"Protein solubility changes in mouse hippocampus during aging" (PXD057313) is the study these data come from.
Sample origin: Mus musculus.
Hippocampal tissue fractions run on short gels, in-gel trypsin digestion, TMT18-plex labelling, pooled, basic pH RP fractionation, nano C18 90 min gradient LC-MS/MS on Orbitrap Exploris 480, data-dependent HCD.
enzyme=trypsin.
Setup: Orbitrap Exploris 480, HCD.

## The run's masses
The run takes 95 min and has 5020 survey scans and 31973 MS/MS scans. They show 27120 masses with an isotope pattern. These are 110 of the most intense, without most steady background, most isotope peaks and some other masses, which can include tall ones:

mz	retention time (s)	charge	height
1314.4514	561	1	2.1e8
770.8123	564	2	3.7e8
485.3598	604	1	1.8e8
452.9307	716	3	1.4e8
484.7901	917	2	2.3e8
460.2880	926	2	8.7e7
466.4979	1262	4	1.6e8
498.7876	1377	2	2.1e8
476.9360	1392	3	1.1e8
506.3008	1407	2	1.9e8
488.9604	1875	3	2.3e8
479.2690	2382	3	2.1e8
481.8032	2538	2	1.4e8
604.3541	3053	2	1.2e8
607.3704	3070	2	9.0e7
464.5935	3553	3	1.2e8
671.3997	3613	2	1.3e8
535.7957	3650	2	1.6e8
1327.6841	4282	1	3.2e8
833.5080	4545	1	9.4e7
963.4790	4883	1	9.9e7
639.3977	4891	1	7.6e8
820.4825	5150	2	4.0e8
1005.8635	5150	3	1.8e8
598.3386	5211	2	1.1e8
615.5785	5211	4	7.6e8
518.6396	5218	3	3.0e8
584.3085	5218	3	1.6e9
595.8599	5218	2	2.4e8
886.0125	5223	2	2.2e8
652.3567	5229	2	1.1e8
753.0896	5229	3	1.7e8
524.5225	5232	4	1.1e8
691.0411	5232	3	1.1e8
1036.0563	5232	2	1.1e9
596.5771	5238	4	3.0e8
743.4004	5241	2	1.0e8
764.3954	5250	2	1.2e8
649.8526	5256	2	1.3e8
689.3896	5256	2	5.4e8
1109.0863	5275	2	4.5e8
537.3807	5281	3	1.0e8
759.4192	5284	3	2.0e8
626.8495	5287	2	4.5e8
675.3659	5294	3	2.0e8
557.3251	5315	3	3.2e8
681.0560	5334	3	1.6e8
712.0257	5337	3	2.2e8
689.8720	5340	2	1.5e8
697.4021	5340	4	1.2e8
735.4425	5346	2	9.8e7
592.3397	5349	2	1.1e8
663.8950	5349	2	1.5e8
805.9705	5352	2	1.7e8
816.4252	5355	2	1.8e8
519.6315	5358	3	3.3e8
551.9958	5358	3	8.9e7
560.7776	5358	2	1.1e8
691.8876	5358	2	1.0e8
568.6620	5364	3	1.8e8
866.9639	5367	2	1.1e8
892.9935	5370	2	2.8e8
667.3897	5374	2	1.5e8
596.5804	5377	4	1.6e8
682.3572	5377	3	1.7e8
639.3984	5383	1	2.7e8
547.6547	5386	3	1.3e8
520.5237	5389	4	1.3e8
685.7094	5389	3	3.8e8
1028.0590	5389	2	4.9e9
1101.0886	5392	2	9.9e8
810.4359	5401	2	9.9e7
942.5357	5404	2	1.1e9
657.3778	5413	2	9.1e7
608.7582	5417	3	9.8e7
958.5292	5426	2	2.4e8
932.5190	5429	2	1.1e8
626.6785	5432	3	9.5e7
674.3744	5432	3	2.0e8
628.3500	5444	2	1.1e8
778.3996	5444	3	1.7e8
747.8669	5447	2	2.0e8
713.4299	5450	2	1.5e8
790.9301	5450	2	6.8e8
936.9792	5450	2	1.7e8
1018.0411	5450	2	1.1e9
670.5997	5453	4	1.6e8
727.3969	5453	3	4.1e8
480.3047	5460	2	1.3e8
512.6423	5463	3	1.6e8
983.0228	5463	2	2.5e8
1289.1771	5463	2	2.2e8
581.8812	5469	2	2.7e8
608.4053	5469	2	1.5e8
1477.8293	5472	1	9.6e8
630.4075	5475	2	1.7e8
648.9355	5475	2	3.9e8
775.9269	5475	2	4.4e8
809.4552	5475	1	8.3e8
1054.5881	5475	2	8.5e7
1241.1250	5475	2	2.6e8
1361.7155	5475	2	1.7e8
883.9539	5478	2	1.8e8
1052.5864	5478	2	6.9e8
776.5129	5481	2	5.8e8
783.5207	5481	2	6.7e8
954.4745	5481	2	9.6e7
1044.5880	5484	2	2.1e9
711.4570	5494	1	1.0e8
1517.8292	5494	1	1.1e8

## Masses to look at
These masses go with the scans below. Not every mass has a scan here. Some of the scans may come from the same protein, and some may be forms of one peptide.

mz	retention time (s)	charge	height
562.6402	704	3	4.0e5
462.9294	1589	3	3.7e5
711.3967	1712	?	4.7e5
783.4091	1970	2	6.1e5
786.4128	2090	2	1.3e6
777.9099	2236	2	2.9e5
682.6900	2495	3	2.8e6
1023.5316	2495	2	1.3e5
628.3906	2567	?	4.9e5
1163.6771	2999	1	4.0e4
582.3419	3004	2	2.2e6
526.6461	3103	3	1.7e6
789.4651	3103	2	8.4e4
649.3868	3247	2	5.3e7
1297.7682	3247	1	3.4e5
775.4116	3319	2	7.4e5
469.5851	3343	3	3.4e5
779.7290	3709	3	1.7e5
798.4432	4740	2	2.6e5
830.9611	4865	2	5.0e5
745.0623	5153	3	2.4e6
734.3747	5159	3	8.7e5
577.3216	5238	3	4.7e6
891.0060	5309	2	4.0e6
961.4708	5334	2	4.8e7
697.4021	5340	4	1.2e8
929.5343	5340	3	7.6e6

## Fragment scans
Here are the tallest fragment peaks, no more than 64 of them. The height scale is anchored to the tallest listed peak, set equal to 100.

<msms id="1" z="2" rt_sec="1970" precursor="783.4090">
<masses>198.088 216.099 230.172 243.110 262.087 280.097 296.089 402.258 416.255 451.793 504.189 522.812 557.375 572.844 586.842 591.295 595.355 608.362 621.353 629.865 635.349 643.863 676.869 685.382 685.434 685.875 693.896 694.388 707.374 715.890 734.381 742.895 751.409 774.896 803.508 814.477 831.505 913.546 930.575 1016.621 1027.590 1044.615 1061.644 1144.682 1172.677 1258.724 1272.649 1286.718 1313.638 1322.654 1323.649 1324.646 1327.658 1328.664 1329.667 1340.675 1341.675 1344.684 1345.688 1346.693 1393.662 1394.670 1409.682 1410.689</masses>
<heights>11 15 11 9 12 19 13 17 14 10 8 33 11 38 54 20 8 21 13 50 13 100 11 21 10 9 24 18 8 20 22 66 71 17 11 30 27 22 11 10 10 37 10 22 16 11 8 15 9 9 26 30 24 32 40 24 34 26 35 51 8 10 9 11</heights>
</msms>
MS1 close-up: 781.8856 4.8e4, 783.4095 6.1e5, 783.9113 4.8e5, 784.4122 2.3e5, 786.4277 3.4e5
Peak identities: y2 +M(+15.99)N (280.097), b4 (831.505), b5 +V (930.575), b6 +N (1044.615), b6^2 (522.812), b7 +Q (1172.677), b7^2 (586.842), b8 +N (1286.718), b8^2 (643.863), y2-CH4SO (216.099), y2-H2O (262.087), y4-H2O (504.189), b2-NH3 (557.375), b3-NH3 (685.434), b4-NH3 (814.477), b5-NH3 (913.546), b6-NH3 (1027.590), b8-NH3^2 (635.349), a4 (803.508), a6 (1016.621), a7 (1144.682), a8 (1258.724), precursor-CH4SO^2 (751.409), precursor-NH3^2 (774.896)
Candidate: (+304.21)-LRQEVNQNM(+15.99)N
Confidence in the match: high
Protein: Isoform 2 of Mitochondrial import receptor subunit TOM34 (Tomm34, Q9CYG7-2) (or a close relative)

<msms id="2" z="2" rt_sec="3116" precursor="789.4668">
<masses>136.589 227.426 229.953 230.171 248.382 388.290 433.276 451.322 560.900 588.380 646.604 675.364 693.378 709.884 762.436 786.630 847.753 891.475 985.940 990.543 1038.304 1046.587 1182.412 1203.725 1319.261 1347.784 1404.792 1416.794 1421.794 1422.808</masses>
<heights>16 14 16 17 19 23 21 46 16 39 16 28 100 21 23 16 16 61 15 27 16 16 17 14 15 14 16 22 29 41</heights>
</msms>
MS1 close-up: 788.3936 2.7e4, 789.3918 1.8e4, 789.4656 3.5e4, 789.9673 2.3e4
Peak identities: y1 +K(+304.21) (451.322), y2 +H (588.380), y6 (1046.587), b1 +(+304.21)-Q (433.276), b4 +VTE (762.436), b5 +E (891.475), b6 +V (990.543)
Candidate: (+304.21)-QVTEEVHK(+304.21)
Confidence in the match: high
Protein: Nucleoprotein TPR (Tpr, F6ZDS4)

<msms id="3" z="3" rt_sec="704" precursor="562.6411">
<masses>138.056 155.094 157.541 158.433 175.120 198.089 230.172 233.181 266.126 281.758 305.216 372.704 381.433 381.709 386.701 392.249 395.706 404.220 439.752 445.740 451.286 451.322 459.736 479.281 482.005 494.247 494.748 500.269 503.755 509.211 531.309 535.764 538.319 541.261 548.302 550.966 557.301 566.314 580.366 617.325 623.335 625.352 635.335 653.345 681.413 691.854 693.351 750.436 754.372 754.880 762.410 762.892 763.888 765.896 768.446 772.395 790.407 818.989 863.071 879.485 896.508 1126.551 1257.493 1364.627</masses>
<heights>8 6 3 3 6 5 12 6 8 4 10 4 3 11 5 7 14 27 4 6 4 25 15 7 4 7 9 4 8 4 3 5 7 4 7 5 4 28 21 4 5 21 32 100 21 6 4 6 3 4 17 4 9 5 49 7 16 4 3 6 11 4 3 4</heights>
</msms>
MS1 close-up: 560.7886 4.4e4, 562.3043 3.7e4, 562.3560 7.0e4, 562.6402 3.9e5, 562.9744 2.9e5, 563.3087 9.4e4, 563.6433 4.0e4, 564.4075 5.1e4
Peak identities: y1 +K(+304.21) (451.322), y2 +E (580.366), y3 +T (681.413), y4 +S (768.446), y5 +Q (896.508), b1 +(+304.21)-S (392.249), b2 +S (479.281), b3 +S (566.314), b4 +S (653.345), b5 +H (790.407), b5^2 (395.706), b6^2 +Q (459.736), y4-H2O (750.436), y5-NH3 (879.485), y5-H2O^2 (439.752), b3-H2O (548.302), b4-H2O (635.335), b5-H2O (772.395), b5-H2O^2 (386.701), b7-H2O^2 (494.247), a2 (451.286), a3 (538.319), a4 (625.352), a5 (762.410), int. HQ (266.126), tag ion (305.216)
Candidate: (+304.21)-SSSSHQSTEK(+304.21)
Confidence in the match: high
Protein: Rho GTPase-activating protein 20 (Arhgap20, Q6IFT4)

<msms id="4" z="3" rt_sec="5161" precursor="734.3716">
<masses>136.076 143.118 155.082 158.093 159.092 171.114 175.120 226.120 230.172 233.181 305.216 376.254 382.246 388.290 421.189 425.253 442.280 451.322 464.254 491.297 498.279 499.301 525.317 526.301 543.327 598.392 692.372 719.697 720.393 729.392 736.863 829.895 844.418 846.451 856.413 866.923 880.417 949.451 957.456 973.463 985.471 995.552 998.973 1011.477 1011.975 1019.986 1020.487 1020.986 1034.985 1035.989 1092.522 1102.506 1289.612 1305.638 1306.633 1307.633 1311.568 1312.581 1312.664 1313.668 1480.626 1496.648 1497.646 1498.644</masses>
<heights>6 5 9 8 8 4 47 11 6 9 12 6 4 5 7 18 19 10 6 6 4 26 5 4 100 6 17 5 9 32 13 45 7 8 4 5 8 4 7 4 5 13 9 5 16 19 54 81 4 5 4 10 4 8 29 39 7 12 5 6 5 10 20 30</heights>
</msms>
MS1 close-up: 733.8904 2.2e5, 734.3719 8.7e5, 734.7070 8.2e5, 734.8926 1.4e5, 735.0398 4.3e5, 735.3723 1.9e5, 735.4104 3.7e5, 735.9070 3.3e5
Peak identities: y1 +R (175.120), y4 +PGL (442.280), y5 +T (543.327), y7 +AD (729.392), y8 +D (844.418), y9 +E (973.463), y10 +E (1102.506), b1 +(+304.21)-W (491.297), b4 +SGG (692.372), b6 +PG (846.451), b11^2 (736.863), b13^2 +AD (829.895), b14^2 +T (880.417), b16^2 +PG (957.456), y1-NH3 (158.093), y4-NH3 (425.253), y5-H2O (525.317), y5-NH3 (526.301), Imm-W (159.092), tag ion (305.216)
Candidate: (+304.21)-WSGGPGPREEDADTPGLR
Confidence in the match: high
Protein: Rho guanine nucleotide exchange factor 17 (Arhgef17, Q80U35)

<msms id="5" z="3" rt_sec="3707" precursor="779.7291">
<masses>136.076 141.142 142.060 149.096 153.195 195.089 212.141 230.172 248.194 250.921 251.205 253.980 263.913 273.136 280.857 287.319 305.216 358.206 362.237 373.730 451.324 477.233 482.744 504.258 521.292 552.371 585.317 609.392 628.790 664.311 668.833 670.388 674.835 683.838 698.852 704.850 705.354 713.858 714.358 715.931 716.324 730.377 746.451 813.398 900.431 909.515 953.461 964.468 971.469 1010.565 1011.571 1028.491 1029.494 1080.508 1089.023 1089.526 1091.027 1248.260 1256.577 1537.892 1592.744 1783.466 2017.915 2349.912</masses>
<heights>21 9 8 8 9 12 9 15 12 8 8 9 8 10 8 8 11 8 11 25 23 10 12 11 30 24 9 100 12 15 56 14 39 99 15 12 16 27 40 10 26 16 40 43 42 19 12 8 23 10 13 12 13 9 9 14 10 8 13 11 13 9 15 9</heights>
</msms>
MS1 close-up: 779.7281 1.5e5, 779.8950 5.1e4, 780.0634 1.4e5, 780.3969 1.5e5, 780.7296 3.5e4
Peak identities: y1 +K(+304.21) (451.324), y2 +T (552.371), y3 +G (609.392), y4 +H (746.451), y4^2 (373.730), y5 +Y (909.515), y6 +T (1010.565), b2 +(+304.21)-TD (521.292), b4 +YE (813.398), b5 +S (900.431), b6 +A (971.469), b7 +G (1028.491), b9 +NN (1256.577), b6-H2O (953.461), Imm-Y (136.076), tag ion (305.216), b7 isotope (1029.494)
Candidate: (+304.21)-TDYESAGNNATYHGTK(+304.21)
Confidence in the match: high
Protein: Catenin delta-2 (Ctnnd2, O35927)

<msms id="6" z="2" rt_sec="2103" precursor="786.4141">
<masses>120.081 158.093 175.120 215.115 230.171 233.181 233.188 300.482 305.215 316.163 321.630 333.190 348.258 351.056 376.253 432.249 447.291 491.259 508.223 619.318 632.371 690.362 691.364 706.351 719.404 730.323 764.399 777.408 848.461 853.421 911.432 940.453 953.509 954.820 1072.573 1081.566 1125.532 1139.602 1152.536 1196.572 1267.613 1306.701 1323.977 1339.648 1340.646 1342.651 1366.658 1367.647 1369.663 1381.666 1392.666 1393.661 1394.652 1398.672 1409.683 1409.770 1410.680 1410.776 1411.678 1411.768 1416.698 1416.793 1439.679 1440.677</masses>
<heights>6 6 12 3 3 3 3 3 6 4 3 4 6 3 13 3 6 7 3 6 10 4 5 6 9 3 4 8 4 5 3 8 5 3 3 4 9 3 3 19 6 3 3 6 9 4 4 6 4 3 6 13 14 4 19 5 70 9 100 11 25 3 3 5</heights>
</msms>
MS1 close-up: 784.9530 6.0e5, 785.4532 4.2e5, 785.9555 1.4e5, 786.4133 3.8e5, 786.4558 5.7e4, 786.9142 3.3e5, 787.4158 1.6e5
Peak identities: y1 +R (175.120), y3 +TG (333.190), y5 +GT (491.259), y6 +Q (619.318), y7 +S (706.351), y8 +F (853.421), y9 +S (940.453), y11 +GQ (1125.532), y12 +A (1196.572), b1 +(+304.21)-A (376.253), b2 +A (447.291), b4 +GQ (632.371), b5 +S (719.404), b7 +FS (953.509), b8 +Q (1081.566), y1-NH3 (158.093), y2-NH3 (215.115), y3-NH3 (316.163), b6-H2O (848.461), a1 (348.258), precursor-H2O^2 (777.408), Imm-F (120.081), tag ion (305.215)
Candidate: (+304.21)-AAGQSFSQGTTGR
Confidence in the match: high
Protein: Catenin delta-2 (Ctnnd2, O35927)

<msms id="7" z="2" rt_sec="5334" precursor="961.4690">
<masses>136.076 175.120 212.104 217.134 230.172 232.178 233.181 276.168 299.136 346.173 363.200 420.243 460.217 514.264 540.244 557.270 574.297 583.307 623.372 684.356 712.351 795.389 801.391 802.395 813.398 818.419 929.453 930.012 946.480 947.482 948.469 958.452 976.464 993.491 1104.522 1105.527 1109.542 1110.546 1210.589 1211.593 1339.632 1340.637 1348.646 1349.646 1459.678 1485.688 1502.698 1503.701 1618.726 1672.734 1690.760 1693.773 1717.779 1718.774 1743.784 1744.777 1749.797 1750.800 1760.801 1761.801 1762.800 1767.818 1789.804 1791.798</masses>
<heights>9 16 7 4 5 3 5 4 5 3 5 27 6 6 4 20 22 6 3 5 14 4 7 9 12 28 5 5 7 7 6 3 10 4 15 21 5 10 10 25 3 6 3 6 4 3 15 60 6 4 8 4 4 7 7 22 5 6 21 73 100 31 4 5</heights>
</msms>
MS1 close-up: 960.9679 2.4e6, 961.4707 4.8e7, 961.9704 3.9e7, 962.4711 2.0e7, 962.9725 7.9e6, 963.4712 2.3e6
Peak identities: y1 +R (175.120), y2 +T (276.168), y3 +S (363.200), y5 +PN (574.297), y7 +PF (818.419), y8 +Q (946.480), y9 +Y (1109.542), y10 +T (1210.589), y11 +E (1339.632), y12 +Y (1502.698), b1 +(+304.21)-D (420.243), b2 +Y (583.307), b3 +E (712.351), b4 +T (813.398), b5 +Y (976.464), b6 +Q (1104.522), b8 +PF (1348.646), y3-NH3 (346.173), y4-NH3 (460.217), y5-NH3 (557.270), y7-NH3 (801.391), y8-NH3 (929.453), b4-H2O (795.389), b5-H2O (958.452), a3 (684.356), a5 (948.469), int. PNS (299.136), Imm-Y (136.076), y8 isotope (947.482)
Candidate: (+304.21)-DYETYQPFPNSTR
Confidence in the match: high
Protein: Catenin delta-2 (Ctnnd2, O35927)

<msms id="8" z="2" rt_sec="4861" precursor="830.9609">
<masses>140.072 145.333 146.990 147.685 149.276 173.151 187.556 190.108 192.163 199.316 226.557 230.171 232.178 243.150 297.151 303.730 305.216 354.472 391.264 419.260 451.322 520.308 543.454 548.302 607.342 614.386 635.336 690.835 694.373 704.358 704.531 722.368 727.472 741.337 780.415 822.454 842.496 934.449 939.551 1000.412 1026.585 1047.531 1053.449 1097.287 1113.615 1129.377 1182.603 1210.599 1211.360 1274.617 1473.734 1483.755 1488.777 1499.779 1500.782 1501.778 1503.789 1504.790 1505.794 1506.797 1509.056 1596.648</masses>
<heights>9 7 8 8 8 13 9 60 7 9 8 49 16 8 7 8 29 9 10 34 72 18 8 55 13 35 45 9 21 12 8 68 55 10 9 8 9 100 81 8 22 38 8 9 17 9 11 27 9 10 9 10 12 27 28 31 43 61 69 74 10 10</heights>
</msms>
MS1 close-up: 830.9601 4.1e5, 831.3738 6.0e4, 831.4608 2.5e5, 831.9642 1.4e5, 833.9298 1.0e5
Peak identities: y1 +K(+304.21) (451.322), y2 +Y (614.386), y3 +L (727.472), y4 +D (842.496), y5 +P (939.551), y6 +S (1026.585), y7 +S (1113.615), b1 +(+304.21)-N (419.260), b2 +E (548.302), b3 +S (635.336), b4 +S (722.368), b6 +PD (934.449), b7 +L (1047.531), b8 +Y (1210.599), b4-H2O (704.358), a1 (391.264), a2 (520.308), a3 (607.342), a4 (694.373), a8 (1182.603), precursor-NH3^2 (822.454), tag ion (305.216)
Candidate: (+304.21)-NESSPDLYK(+304.21)
Confidence in the match: high
Protein: Ubiquitin carboxyl-terminal hydrolase 11 (Usp11, Q99K46)

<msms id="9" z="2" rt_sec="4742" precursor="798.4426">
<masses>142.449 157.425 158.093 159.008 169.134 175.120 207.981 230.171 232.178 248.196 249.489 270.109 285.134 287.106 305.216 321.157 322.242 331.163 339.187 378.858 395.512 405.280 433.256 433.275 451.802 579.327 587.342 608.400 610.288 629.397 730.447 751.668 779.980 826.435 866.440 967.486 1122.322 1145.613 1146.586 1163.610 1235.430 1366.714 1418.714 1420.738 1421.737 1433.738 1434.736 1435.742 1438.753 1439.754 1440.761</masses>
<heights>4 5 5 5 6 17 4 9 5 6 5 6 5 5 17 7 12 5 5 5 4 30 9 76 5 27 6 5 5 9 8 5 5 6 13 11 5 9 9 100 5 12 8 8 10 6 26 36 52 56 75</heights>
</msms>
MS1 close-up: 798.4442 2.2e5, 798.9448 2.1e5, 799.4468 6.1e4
Peak identities: y1 +R (175.120), y5 (579.327), y8 +GTE (866.440), y9 +T (967.486), y11 +PV (1163.610), b1 +(+304.21)-Q (433.275), b3 +PV (629.397), b4 +T (730.447), b9 (1145.613), y1-NH3 (158.093), y2-NH3 (321.157), y3-H2O (433.256), y11-NH3 (1146.586), a1 (405.280), tag ion (305.216)
Candidate: (+304.21)-QPVTGTEGALYR
Confidence in the match: high
Protein: LIM and cysteine-rich domains protein 1 (Lmcd1, Q8VEE1)

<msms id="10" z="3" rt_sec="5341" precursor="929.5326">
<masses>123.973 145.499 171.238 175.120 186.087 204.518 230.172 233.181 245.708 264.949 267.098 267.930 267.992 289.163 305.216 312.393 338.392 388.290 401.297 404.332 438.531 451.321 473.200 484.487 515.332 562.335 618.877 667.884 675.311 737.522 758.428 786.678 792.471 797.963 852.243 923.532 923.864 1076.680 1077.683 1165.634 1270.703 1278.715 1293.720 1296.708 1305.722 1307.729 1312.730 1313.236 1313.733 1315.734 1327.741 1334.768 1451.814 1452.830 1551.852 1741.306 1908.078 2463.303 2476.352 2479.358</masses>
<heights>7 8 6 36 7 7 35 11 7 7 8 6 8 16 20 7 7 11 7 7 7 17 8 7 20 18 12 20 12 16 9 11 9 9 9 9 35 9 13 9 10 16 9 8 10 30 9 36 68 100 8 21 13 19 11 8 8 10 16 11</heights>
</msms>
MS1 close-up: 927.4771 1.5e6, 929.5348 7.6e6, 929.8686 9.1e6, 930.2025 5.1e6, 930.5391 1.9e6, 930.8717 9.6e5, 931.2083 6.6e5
Peak identities: y1 +R (175.120), y2 +N (289.163), y4 +II (515.332), y6 +K(+304.21)E (1076.680), y8 +EE (1334.768), y8^2 (667.884), b1 +(+304.21)-K(+304.21) (737.522), b4^2 +QEE (562.335), b5^2 +L (618.877), b7 +TD (1452.830), precursor-H2O^3 (923.532), precursor-NH3^3 (923.864), tag ion (305.216)
Candidate: (+304.21)-K(+304.21)QEELTDEEK(+304.21)EIINR
Confidence in the match: high
Protein: Rabphilin-3A (Rph3a, P47708)

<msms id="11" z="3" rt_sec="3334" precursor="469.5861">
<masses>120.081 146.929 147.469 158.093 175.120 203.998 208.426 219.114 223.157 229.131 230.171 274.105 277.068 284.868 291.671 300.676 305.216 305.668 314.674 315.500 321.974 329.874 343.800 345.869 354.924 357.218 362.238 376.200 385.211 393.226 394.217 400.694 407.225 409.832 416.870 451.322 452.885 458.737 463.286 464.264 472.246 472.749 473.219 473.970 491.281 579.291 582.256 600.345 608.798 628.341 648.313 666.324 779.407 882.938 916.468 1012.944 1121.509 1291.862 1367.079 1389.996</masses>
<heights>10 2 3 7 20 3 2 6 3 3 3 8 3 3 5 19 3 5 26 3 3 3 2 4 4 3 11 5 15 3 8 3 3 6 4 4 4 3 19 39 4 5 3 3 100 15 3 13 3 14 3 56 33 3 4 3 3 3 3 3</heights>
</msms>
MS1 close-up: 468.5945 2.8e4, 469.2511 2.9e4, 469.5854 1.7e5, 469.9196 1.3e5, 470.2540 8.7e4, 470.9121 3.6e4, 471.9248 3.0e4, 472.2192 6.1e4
Peak identities: y1 +R (175.120), y3 +FA (393.226), y4 +A (464.264), y5 +D (579.291), y6 +S (666.324), y7 +L (779.407), y8 +H (916.468), y8^2 (458.737), b1 +(+304.21)-G (362.238), b2 +E (491.281), b3 +H (628.341), b3^2 (314.674), b6^2 +LSD (472.246), y1-NH3 (158.093), y2-NH3 (229.131), y3-NH3 (376.200), y6-H2O (648.313), b3-H2O^2 (305.668), a2 (463.286), a3 (600.345), int. AF (219.114), int. SDA (274.105), Imm-F (120.081), tag ion (305.216), b6^2 isotope (472.749)
Candidate: (+304.21)-GEHLSDAFAR
Confidence in the match: high
Protein: Glutathione S-transferase theta-1 (Gstt1, Q64471)

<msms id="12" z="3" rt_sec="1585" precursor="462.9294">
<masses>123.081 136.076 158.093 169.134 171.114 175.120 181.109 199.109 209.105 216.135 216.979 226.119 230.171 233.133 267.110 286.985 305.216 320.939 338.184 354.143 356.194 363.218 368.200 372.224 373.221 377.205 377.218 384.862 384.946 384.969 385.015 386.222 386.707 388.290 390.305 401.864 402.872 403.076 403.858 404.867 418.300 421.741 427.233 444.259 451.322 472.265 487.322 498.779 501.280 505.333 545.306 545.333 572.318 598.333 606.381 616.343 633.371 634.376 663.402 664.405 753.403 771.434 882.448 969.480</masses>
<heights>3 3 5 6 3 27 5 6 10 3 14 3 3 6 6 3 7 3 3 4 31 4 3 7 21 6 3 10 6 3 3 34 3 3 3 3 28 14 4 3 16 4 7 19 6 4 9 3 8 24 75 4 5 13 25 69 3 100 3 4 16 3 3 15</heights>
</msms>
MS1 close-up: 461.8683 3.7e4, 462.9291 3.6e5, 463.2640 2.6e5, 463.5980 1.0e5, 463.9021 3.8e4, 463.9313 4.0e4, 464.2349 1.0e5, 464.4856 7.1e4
Peak identities: y1 +R (175.120), y3 +PT (373.221), y4 +A (444.259), y5 +T (545.306), y6 +A (616.343), y7 +H (753.403), y7^2 (377.205), y8 +E (882.448), y9 +S (969.480), b1 +(+304.21)-L (418.300), b2 +S (505.333), b3 +E (634.376), b4 +H (771.434), b4^2 (386.222), b5^2 +A (421.741), b6^2 +T (472.265), y1-NH3 (158.093), y3-NH3 (356.194), y4-NH3 (427.233), y6-H2O (598.333), y7-H2O^2 (368.200), b2-H2O (487.322), b4-H2O^2 (377.218), b7-H2O^2 (498.779), a1 (390.305), a3 (606.381), int. PT-CO (171.114), int. HA-CO (181.109), int. PT (199.109), int. HA (209.105), int. EH (267.110), int. SEH (354.143), tag ion (305.216)
Candidate: (+304.21)-LSEHATAPTR
Confidence in the match: high
Protein: Isoform 2 of Deoxyuridine 5'-triphosphate nucleotidohydrolase (Dut, Q9CQ43-2) (or a close relative)

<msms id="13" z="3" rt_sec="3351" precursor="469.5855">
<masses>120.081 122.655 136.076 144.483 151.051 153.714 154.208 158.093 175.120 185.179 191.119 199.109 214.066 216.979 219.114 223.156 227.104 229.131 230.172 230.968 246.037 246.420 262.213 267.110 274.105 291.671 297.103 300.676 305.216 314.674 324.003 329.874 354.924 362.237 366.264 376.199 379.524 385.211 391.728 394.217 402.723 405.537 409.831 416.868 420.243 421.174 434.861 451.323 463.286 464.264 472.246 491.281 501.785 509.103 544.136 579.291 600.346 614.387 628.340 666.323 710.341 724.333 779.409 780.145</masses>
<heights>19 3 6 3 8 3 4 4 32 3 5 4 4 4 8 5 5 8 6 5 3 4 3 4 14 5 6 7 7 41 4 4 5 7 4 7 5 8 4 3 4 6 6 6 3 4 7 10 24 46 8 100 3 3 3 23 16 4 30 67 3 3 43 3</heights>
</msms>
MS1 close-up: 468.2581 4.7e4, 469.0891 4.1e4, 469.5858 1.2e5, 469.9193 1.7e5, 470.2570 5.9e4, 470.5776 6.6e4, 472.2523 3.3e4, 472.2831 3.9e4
Same precursor as scan 11 and at about the same time. Shared peaks include that scan's b3, b3^2, b6^2, y1, y4, y5, y6 and y7.
Peak identities: y1 +R (175.120), y4 +AFA (464.264), y5 +D (579.291), y6 +S (666.323), y7 +L (779.409), b1 +(+304.21)-G (362.237), b2 +E (491.281), b3 +H (628.340), b3^2 (314.674), b6^2 +LSD (472.246), y1-NH3 (158.093), y2-NH3 (229.131), y3-NH3 (376.199), a2 (463.286), a3 (600.346), int. AF-CO (191.119), int. AF (219.114), int. EH (267.110), int. SDA (274.105), int. SDAF (421.174), Imm-F (120.081), tag ion (305.216)
Candidate: (+304.21)-GEHLSDAFAR
Confidence in the match: high
Protein: Glutathione S-transferase theta-1 (Gstt1, Q64471)

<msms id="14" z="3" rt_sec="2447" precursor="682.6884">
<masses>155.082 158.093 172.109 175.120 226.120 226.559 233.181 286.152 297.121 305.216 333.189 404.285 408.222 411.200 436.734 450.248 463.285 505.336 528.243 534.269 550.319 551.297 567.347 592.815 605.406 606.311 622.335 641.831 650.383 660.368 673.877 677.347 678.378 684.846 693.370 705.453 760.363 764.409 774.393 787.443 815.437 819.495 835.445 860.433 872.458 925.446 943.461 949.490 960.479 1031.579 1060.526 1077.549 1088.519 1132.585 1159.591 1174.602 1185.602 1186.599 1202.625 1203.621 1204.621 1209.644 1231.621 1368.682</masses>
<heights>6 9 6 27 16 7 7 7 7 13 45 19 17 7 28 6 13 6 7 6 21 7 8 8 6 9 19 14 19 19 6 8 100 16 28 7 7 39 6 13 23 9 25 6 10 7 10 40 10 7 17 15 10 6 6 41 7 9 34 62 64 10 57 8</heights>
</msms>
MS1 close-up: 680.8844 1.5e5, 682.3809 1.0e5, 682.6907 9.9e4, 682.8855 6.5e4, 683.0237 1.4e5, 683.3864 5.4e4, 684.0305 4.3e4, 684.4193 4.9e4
Peak identities: y1 +R (175.120), y3 +FQ (450.248), y4 +T (551.297), y5 +A (622.335), y6 +A (693.370), y7 +A (764.409), y8 +A (835.445), y9 +N (949.490), y10 +Q (1077.549), y11 +P (1174.602), y12 +G (1231.621), y13 +H (1368.682), y13^2 (684.846), b2 +(+304.21)-TG (463.285), b3 +S (550.319), b4 +Q (678.378), b5 +H (815.437), b5^2 (408.222), b6 +G (872.458), b6^2 (436.734), b9^2 +PQN (606.311), b10^2 +A (641.831), b11^2 +A (677.347), y1-NH3 (158.093), y2-NH3 (286.152), y4-NH3 (534.269), y10-NH3 (1060.526), b4-H2O (660.368), a4 (650.383), a5 (787.443), int. GP (155.082), int. PQ (226.120), int. PQNA (411.200), tag ion (305.216)
Candidate: (+304.21)-TGSQHGPQNAAAATFQR
Confidence in the match: high
Protein: Catenin delta-2 (Ctnnd2, O35927)
Probably mixed in: (+304.21)-VTVTNPDTGR, 2+, precursor 682.38. Ions: y3 (333.189), b2 (505.336), b4 (705.453), y7 (760.363), b5 (819.495), y9 (960.479), b7 (1031.579)

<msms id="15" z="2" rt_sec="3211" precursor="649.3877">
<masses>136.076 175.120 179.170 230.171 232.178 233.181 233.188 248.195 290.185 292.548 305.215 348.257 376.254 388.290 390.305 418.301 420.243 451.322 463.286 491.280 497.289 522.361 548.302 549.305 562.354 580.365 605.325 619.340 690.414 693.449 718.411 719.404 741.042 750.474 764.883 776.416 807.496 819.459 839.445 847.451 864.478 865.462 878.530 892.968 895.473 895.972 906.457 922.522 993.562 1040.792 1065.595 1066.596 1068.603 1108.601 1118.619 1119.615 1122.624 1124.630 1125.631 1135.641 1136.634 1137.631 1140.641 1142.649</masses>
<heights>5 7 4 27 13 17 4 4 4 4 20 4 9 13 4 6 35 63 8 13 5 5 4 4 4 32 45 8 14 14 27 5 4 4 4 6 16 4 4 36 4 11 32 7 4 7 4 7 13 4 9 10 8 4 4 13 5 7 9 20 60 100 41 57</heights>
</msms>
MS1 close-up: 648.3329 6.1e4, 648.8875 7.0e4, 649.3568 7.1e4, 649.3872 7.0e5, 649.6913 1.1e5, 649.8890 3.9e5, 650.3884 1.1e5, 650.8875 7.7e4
Peak identities: y1 +K(+304.21) (451.322), y2 +E (580.365), y3 +I (693.449), y4 +G (750.474), y5 +G (807.496), y6 +A (878.530), b1 +(+304.21)-D (420.243), b2 +A (491.280), b3 +G (548.302), b4 +G (605.325), b5 +I (718.411), b6 +E (847.451), y2-H2O (562.354), a2 (463.286), a5 (690.414), a6 (819.459), tag ion (305.215)
Candidate: (+304.21)-DAGGIEK(+304.21)
Confidence in the match: high
Protein: Catenin delta-2 (Ctnnd2, O35927)

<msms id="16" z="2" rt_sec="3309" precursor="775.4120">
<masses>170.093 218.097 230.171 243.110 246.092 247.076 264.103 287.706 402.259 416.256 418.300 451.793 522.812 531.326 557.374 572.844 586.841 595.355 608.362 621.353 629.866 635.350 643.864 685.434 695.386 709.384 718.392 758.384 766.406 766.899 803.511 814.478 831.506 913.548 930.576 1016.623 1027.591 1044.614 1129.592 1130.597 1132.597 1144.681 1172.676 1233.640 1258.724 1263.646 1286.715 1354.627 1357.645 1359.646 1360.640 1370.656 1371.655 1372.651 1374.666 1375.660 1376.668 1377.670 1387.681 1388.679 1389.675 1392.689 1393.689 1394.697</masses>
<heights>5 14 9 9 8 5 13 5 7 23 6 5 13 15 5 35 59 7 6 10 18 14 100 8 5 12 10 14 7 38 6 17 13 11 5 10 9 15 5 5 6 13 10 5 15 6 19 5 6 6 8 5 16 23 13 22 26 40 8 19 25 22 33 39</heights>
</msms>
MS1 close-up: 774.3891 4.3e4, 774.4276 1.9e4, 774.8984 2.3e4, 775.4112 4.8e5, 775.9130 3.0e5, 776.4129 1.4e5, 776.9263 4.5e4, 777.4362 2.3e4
Compared with scan 1, this peptide measures about 15.99 Da lighter. The peaks in common include scan 1's b4, b5, b6, b6^2, b7, b7^2, b8 and b8^2. Shifted by that mass: scan 1's y2 to 264.103.
Peak identities: y2 +MN (264.103), b1 +(+304.21)-L (418.300), b4 +RQE (831.506), b5 +V (930.576), b6 +N (1044.614), b6^2 (522.812), b7 +Q (1172.676), b7^2 (586.841), b8 +N (1286.715), b8^2 (643.864), b9^2 +M (709.384), y2-H2O (246.092), y2-NH3 (247.076), b2-NH3 (557.374), b3-NH3 (685.434), b4-NH3 (814.478), b5-NH3 (913.548), b6-NH3 (1027.591), b8-NH3^2 (635.350), a4 (803.511), a6 (1016.623), a7 (1144.681), a8 (1258.724), precursor-H2O^2 (766.406), precursor-NH3^2 (766.899)
Candidate: (+304.21)-LRQEVNQNMN
Confidence in the match: high
Protein: Isoform 2 of Mitochondrial import receptor subunit TOM34 (Tomm34, Q9CYG7-2) (or a close relative)

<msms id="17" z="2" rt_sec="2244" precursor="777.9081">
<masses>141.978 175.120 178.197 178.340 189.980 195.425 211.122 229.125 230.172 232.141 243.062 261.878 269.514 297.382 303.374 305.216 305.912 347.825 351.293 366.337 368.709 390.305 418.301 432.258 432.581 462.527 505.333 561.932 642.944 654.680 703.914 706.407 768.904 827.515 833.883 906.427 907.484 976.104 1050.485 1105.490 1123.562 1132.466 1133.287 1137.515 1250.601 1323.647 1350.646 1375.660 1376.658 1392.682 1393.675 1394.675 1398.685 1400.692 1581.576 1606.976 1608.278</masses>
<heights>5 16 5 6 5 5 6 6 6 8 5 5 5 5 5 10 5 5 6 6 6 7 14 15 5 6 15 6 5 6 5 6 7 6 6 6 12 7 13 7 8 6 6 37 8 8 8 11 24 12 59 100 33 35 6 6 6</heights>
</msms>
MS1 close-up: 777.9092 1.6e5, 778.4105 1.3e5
Peak identities: y1 +R (175.120), y2 +G (232.141), y4 +TV (432.258), y10 (906.427), y12 +SG (1050.485), y13 +S (1137.515), b1 +(+304.21)-L (418.301), b2 +S (505.333), b5 +SGG (706.407), b8 +GGS (907.484), b10 +SE (1123.562), a1 (390.305), precursor-H2O^2 (768.904), tag ion (305.216)
Candidate: (+304.21)-LSSGGGGSSETVGR
Confidence in the match: high
Protein: Rho guanine nucleotide exchange factor 17 (Arhgef17, Q80U35)

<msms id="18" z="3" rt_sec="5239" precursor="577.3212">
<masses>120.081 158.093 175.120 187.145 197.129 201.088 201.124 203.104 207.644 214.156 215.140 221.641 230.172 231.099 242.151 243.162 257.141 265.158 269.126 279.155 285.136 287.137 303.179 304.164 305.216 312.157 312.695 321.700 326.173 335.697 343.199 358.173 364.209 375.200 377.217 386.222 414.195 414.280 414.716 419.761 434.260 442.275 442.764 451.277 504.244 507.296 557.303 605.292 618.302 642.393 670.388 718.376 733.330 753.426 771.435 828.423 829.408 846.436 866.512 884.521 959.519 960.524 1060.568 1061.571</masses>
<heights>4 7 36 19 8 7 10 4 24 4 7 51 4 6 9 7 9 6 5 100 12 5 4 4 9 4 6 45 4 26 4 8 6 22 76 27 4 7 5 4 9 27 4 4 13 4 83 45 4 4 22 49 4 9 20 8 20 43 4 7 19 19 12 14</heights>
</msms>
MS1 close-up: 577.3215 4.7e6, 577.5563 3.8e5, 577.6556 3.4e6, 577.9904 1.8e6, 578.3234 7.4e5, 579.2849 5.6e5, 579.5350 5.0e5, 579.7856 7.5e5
Peak identities: y1 +R (175.120), y2 +E (304.164), y3 +A (375.200), y4 +E (504.244), y5 +T (605.292), y6 +L (718.376), y7 +Q (846.436), y8 +L (959.519), y9 +T (1060.568), b1 +(+304.21)-H (442.275), b1^2 (221.641), b2 +D (557.303), b2^2 (279.155), b3 +I (670.388), b3^2 (335.697), b4 +T (771.435), b4^2 (386.222), b5 +L (884.521), b5^2 (442.764), y1-NH3 (158.093), y2-NH3 (287.137), y3-NH3 (358.173), y7-H2O (828.423), y7-NH3 (829.408), y7-H2O^2 (414.716), b4-H2O (753.426), b4-H2O^2 (377.217), b5-H2O (866.512), a1 (414.280), a3 (642.393), int. IT-CO (187.145), int. IT-H2O (197.129), int. EA (201.088), int. TE-CO (203.104), int. LQ-CO (214.156), int. IT (215.140), int. TE (231.099), int. LQ (242.151), int. TLQ (343.199), tag ion (305.216), y8 isotope (960.524), y9 isotope (1061.571)
Candidate: (+304.21)-HDITLQLTEAER
Confidence in the match: high
Protein: Leucine zipper protein 1 (Luzp1, Q8R4U7)

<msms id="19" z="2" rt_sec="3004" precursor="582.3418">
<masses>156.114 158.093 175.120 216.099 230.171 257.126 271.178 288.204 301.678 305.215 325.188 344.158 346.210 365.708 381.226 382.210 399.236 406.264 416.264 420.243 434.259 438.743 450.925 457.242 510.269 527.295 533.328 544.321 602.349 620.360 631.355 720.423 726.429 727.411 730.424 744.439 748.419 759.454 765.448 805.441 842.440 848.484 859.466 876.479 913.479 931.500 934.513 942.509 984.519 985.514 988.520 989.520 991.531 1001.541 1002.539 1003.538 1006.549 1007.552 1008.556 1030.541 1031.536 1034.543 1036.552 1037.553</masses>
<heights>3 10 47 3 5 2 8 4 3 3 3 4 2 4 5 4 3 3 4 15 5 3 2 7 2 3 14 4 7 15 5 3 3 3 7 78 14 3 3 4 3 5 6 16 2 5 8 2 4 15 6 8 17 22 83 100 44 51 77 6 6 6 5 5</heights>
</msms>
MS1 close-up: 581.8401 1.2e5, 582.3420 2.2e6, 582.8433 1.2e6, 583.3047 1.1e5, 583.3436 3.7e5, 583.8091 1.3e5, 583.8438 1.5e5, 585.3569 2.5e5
Peak identities: y1 +R (175.120), y2 +I (288.204), y3 +Q (416.264), y4 +Q (544.321), y5 +S (631.355), y6 +L (744.439), b1 +(+304.21)-D (420.243), b2 +L (533.328), b3 +S (620.360), b4 +Q (748.419), b5 +Q (876.479), y1-NH3 (158.093), y2-NH3 (271.178), y3-NH3 (399.236), y4-NH3 (527.295), y6-H2O (726.429), y6-NH3 (727.411), b3-H2O (602.349), a4 (720.423), a5 (848.484), int. SQQ (344.158), int. LSQQ (457.242), tag ion (305.215)
Candidate: (+304.21)-DLSQQIR
Confidence in the match: high
Protein: Nucleoprotein TPR (Tpr, F6ZDS4)

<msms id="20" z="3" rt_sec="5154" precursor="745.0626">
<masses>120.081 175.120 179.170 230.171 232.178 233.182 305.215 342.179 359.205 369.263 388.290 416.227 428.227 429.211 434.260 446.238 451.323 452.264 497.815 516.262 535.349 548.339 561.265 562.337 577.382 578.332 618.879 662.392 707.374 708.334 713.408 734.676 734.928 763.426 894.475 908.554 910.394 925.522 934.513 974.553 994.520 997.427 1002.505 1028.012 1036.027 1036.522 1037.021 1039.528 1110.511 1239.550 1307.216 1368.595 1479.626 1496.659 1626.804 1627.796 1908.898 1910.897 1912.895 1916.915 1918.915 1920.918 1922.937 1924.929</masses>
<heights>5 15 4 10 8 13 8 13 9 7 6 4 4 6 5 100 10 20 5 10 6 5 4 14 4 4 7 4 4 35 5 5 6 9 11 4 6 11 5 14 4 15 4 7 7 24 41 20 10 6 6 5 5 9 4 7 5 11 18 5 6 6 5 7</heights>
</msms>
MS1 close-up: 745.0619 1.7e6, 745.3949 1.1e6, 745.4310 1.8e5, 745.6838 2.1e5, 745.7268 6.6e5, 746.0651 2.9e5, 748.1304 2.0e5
Peak identities: y1 +R (175.120), y3 +PS (359.205), y4 +S (446.238), y5 +D (561.265), y6 +F (708.334), y8 +SD (910.394), y9 +S (997.427), y10 +L (1110.511), y11 +E (1239.550), y12 +E (1368.595), y13 +Q (1496.659), b1^2 +(+304.21)-K(+304.21) (369.263), b3^2 +QE (497.815), b4^2 +E (562.337), b5^2 +L (618.879), b6^2 +S (662.392), b8^2 +SD (763.426), b10^2 +FD (894.475), y3-NH3 (342.179), y4-H2O (428.227), y4-NH3 (429.211), y13-NH3 (1479.626), Imm-F (120.081), tag ion (305.215)
Candidate: (+304.21)-K(+304.21)QEELSSDFDSPSR
Confidence in the match: high
Protein: Rho GTPase-activating protein 20 (Arhgap20, Q6IFT4)

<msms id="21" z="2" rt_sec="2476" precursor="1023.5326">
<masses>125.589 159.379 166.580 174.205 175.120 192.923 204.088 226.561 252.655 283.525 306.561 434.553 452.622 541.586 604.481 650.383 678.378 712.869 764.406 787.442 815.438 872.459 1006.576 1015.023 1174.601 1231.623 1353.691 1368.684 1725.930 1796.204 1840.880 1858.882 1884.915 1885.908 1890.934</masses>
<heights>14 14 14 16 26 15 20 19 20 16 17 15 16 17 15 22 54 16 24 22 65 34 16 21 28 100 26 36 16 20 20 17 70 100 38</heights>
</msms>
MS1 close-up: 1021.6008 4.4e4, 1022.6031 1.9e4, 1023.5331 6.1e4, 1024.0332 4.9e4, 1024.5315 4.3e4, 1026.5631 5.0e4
Same neutral mass as scan 14, in a different charge state and at about the same time. Shared peaks include that scan's b4, b5, b6, y1, y7, y11, y12 and y13.
Peak identities: y1 +R (175.120), y7 (764.406), y11 (1174.601), y12 +G (1231.623), y13 +H (1368.684), b4 (678.378), b5 +H (815.438), b6 +G (872.459), b11 (1353.691), b12^2 +A (712.869), a4 (650.383), a5 (787.442), precursor-NH3^2 (1015.023)
Candidate: (+304.21)-TGSQHGPQNAAAATFQR
Confidence in the match: fairly high
Protein: Catenin delta-2 (Ctnnd2, O35927)

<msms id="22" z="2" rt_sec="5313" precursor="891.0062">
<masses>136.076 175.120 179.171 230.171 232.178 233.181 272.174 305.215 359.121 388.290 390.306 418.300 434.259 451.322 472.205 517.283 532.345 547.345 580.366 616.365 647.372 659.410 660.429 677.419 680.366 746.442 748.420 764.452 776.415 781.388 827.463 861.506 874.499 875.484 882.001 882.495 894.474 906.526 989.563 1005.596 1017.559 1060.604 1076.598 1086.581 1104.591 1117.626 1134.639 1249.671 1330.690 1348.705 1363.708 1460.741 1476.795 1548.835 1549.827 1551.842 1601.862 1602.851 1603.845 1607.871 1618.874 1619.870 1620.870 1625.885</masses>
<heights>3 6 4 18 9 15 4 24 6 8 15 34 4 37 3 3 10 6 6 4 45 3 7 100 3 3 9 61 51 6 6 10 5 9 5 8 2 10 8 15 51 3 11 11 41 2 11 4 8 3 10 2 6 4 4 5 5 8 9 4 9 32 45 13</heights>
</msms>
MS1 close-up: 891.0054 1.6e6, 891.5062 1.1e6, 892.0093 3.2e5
Peak identities: y1 +K(+304.21) (451.322), y2 +E (580.366), y3 +P (677.419), y4 +S (764.452), y6 +LQ (1005.596), y7 +E (1134.639), y8 +D (1249.671), y9 +N (1363.708), b1 +(+304.21)-L (418.300), b2 +N (532.345), b3 +D (647.372), b4 +E (776.415), b6 +LQ (1017.559), b7 +S (1104.591), b9 +PE (1330.690), y3-H2O (659.410), y4-H2O (746.442), y5-H2O (874.499), y5-NH3 (875.484), b7-H2O (1086.581), a1 (390.306), a4 (748.420), a6 (989.563), a7 (1076.598), precursor-H2O^2 (882.001), precursor-NH3^2 (882.495), int. NDE (359.121), int. NDEL (472.205), tag ion (305.215)
Candidate: (+304.21)-LNDELQSPEK(+304.21)
Confidence in the match: high
Protein: 480-kDa ankyrinG (Ank3, W6PPR4)

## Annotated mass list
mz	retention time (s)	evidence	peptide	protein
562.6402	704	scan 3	(+304.21)-SSSSHQSTEK(+304.21)	Arhgap20
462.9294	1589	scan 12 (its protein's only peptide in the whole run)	(+304.21)-LSEHATAPTR	Dut (or a close relative) (rests on one peptide)
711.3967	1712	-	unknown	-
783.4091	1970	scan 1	(+304.21)-LRQEVNQNM(+15.99)N	Tomm34 (or a close relative)
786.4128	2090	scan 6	(+304.21)-AAGQSFSQGTTGR	Ctnnd2
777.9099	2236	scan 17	(+304.21)-LSSGGGGSSETVGR	Arhgef17
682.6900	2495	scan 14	(+304.21)-TGSQHGPQNAAAATFQR	Ctnnd2
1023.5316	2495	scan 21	(+304.21)-TGSQHGPQNAAAATFQR	Ctnnd2
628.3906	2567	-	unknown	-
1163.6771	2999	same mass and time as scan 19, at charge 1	(+304.21)-DLSQQIR	Tpr
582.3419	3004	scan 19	(+304.21)-DLSQQIR	Tpr
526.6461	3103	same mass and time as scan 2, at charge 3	(+304.21)-QVTEEVHK(+304.21)	Tpr
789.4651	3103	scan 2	(+304.21)-QVTEEVHK(+304.21)	Tpr
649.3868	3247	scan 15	(+304.21)-DAGGIEK(+304.21)	Ctnnd2
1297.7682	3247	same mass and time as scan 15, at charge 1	(+304.21)-DAGGIEK(+304.21)	Ctnnd2
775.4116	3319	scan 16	(+304.21)-LRQEVNQNMN	Tomm34 (or a close relative)
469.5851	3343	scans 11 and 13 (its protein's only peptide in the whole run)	(+304.21)-GEHLSDAFAR	Gstt1 (rests on one peptide)
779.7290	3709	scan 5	(+304.21)-TDYESAGNNATYHGTK(+304.21)	Ctnnd2
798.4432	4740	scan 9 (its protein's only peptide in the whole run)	(+304.21)-QPVTGTEGALYR	Lmcd1 (rests on one peptide)
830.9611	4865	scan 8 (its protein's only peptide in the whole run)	(+304.21)-NESSPDLYK(+304.21)	Usp11 (rests on one peptide)
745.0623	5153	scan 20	(+304.21)-K(+304.21)QEELSSDFDSPSR	Arhgap20
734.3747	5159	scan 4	(+304.21)-WSGGPGPREEDADTPGLR	Arhgef17
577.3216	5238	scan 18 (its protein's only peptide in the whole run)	(+304.21)-HDITLQLTEAER	Luzp1 (rests on one peptide)
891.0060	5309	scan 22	(+304.21)-LNDELQSPEK(+304.21)	Ank3
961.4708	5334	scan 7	(+304.21)-DYETYQPFPNSTR	Ctnnd2
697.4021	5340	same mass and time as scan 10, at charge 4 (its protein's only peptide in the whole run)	(+304.21)-K(+304.21)QEELTDEEK(+304.21)EIINR	Rph3a (rests on one peptide)
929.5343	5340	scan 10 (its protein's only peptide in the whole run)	(+304.21)-K(+304.21)QEELTDEEK(+304.21)EIINR	Rph3a (rests on one peptide)

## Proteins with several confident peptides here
- Scans 2 and 19: 2 peptides of Nucleoprotein TPR (Tpr, F6ZDS4). These scans cover residues 569-575 and 1055-1062 of its 2431 residues.
- Scans 3 and 20: 2 peptides of Rho GTPase-activating protein 20 (Arhgap20, Q6IFT4). These scans cover residues 913-922 and 985-998 of its 1182 residues.
- Scans 4 and 17: 2 peptides of Rho guanine nucleotide exchange factor 17 (Arhgef17, Q80U35). These scans cover residues 22-39 and 2032-2045 of its 2057 residues.
- Scans 5, 6, 7, 14, 15 and 21: 5 peptides of Catenin delta-2 (Ctnnd2, O35927). These scans cover residues 197-209, 469-485, 1005-1011, 1110-1125 and 1175-1187 of its 1247 residues.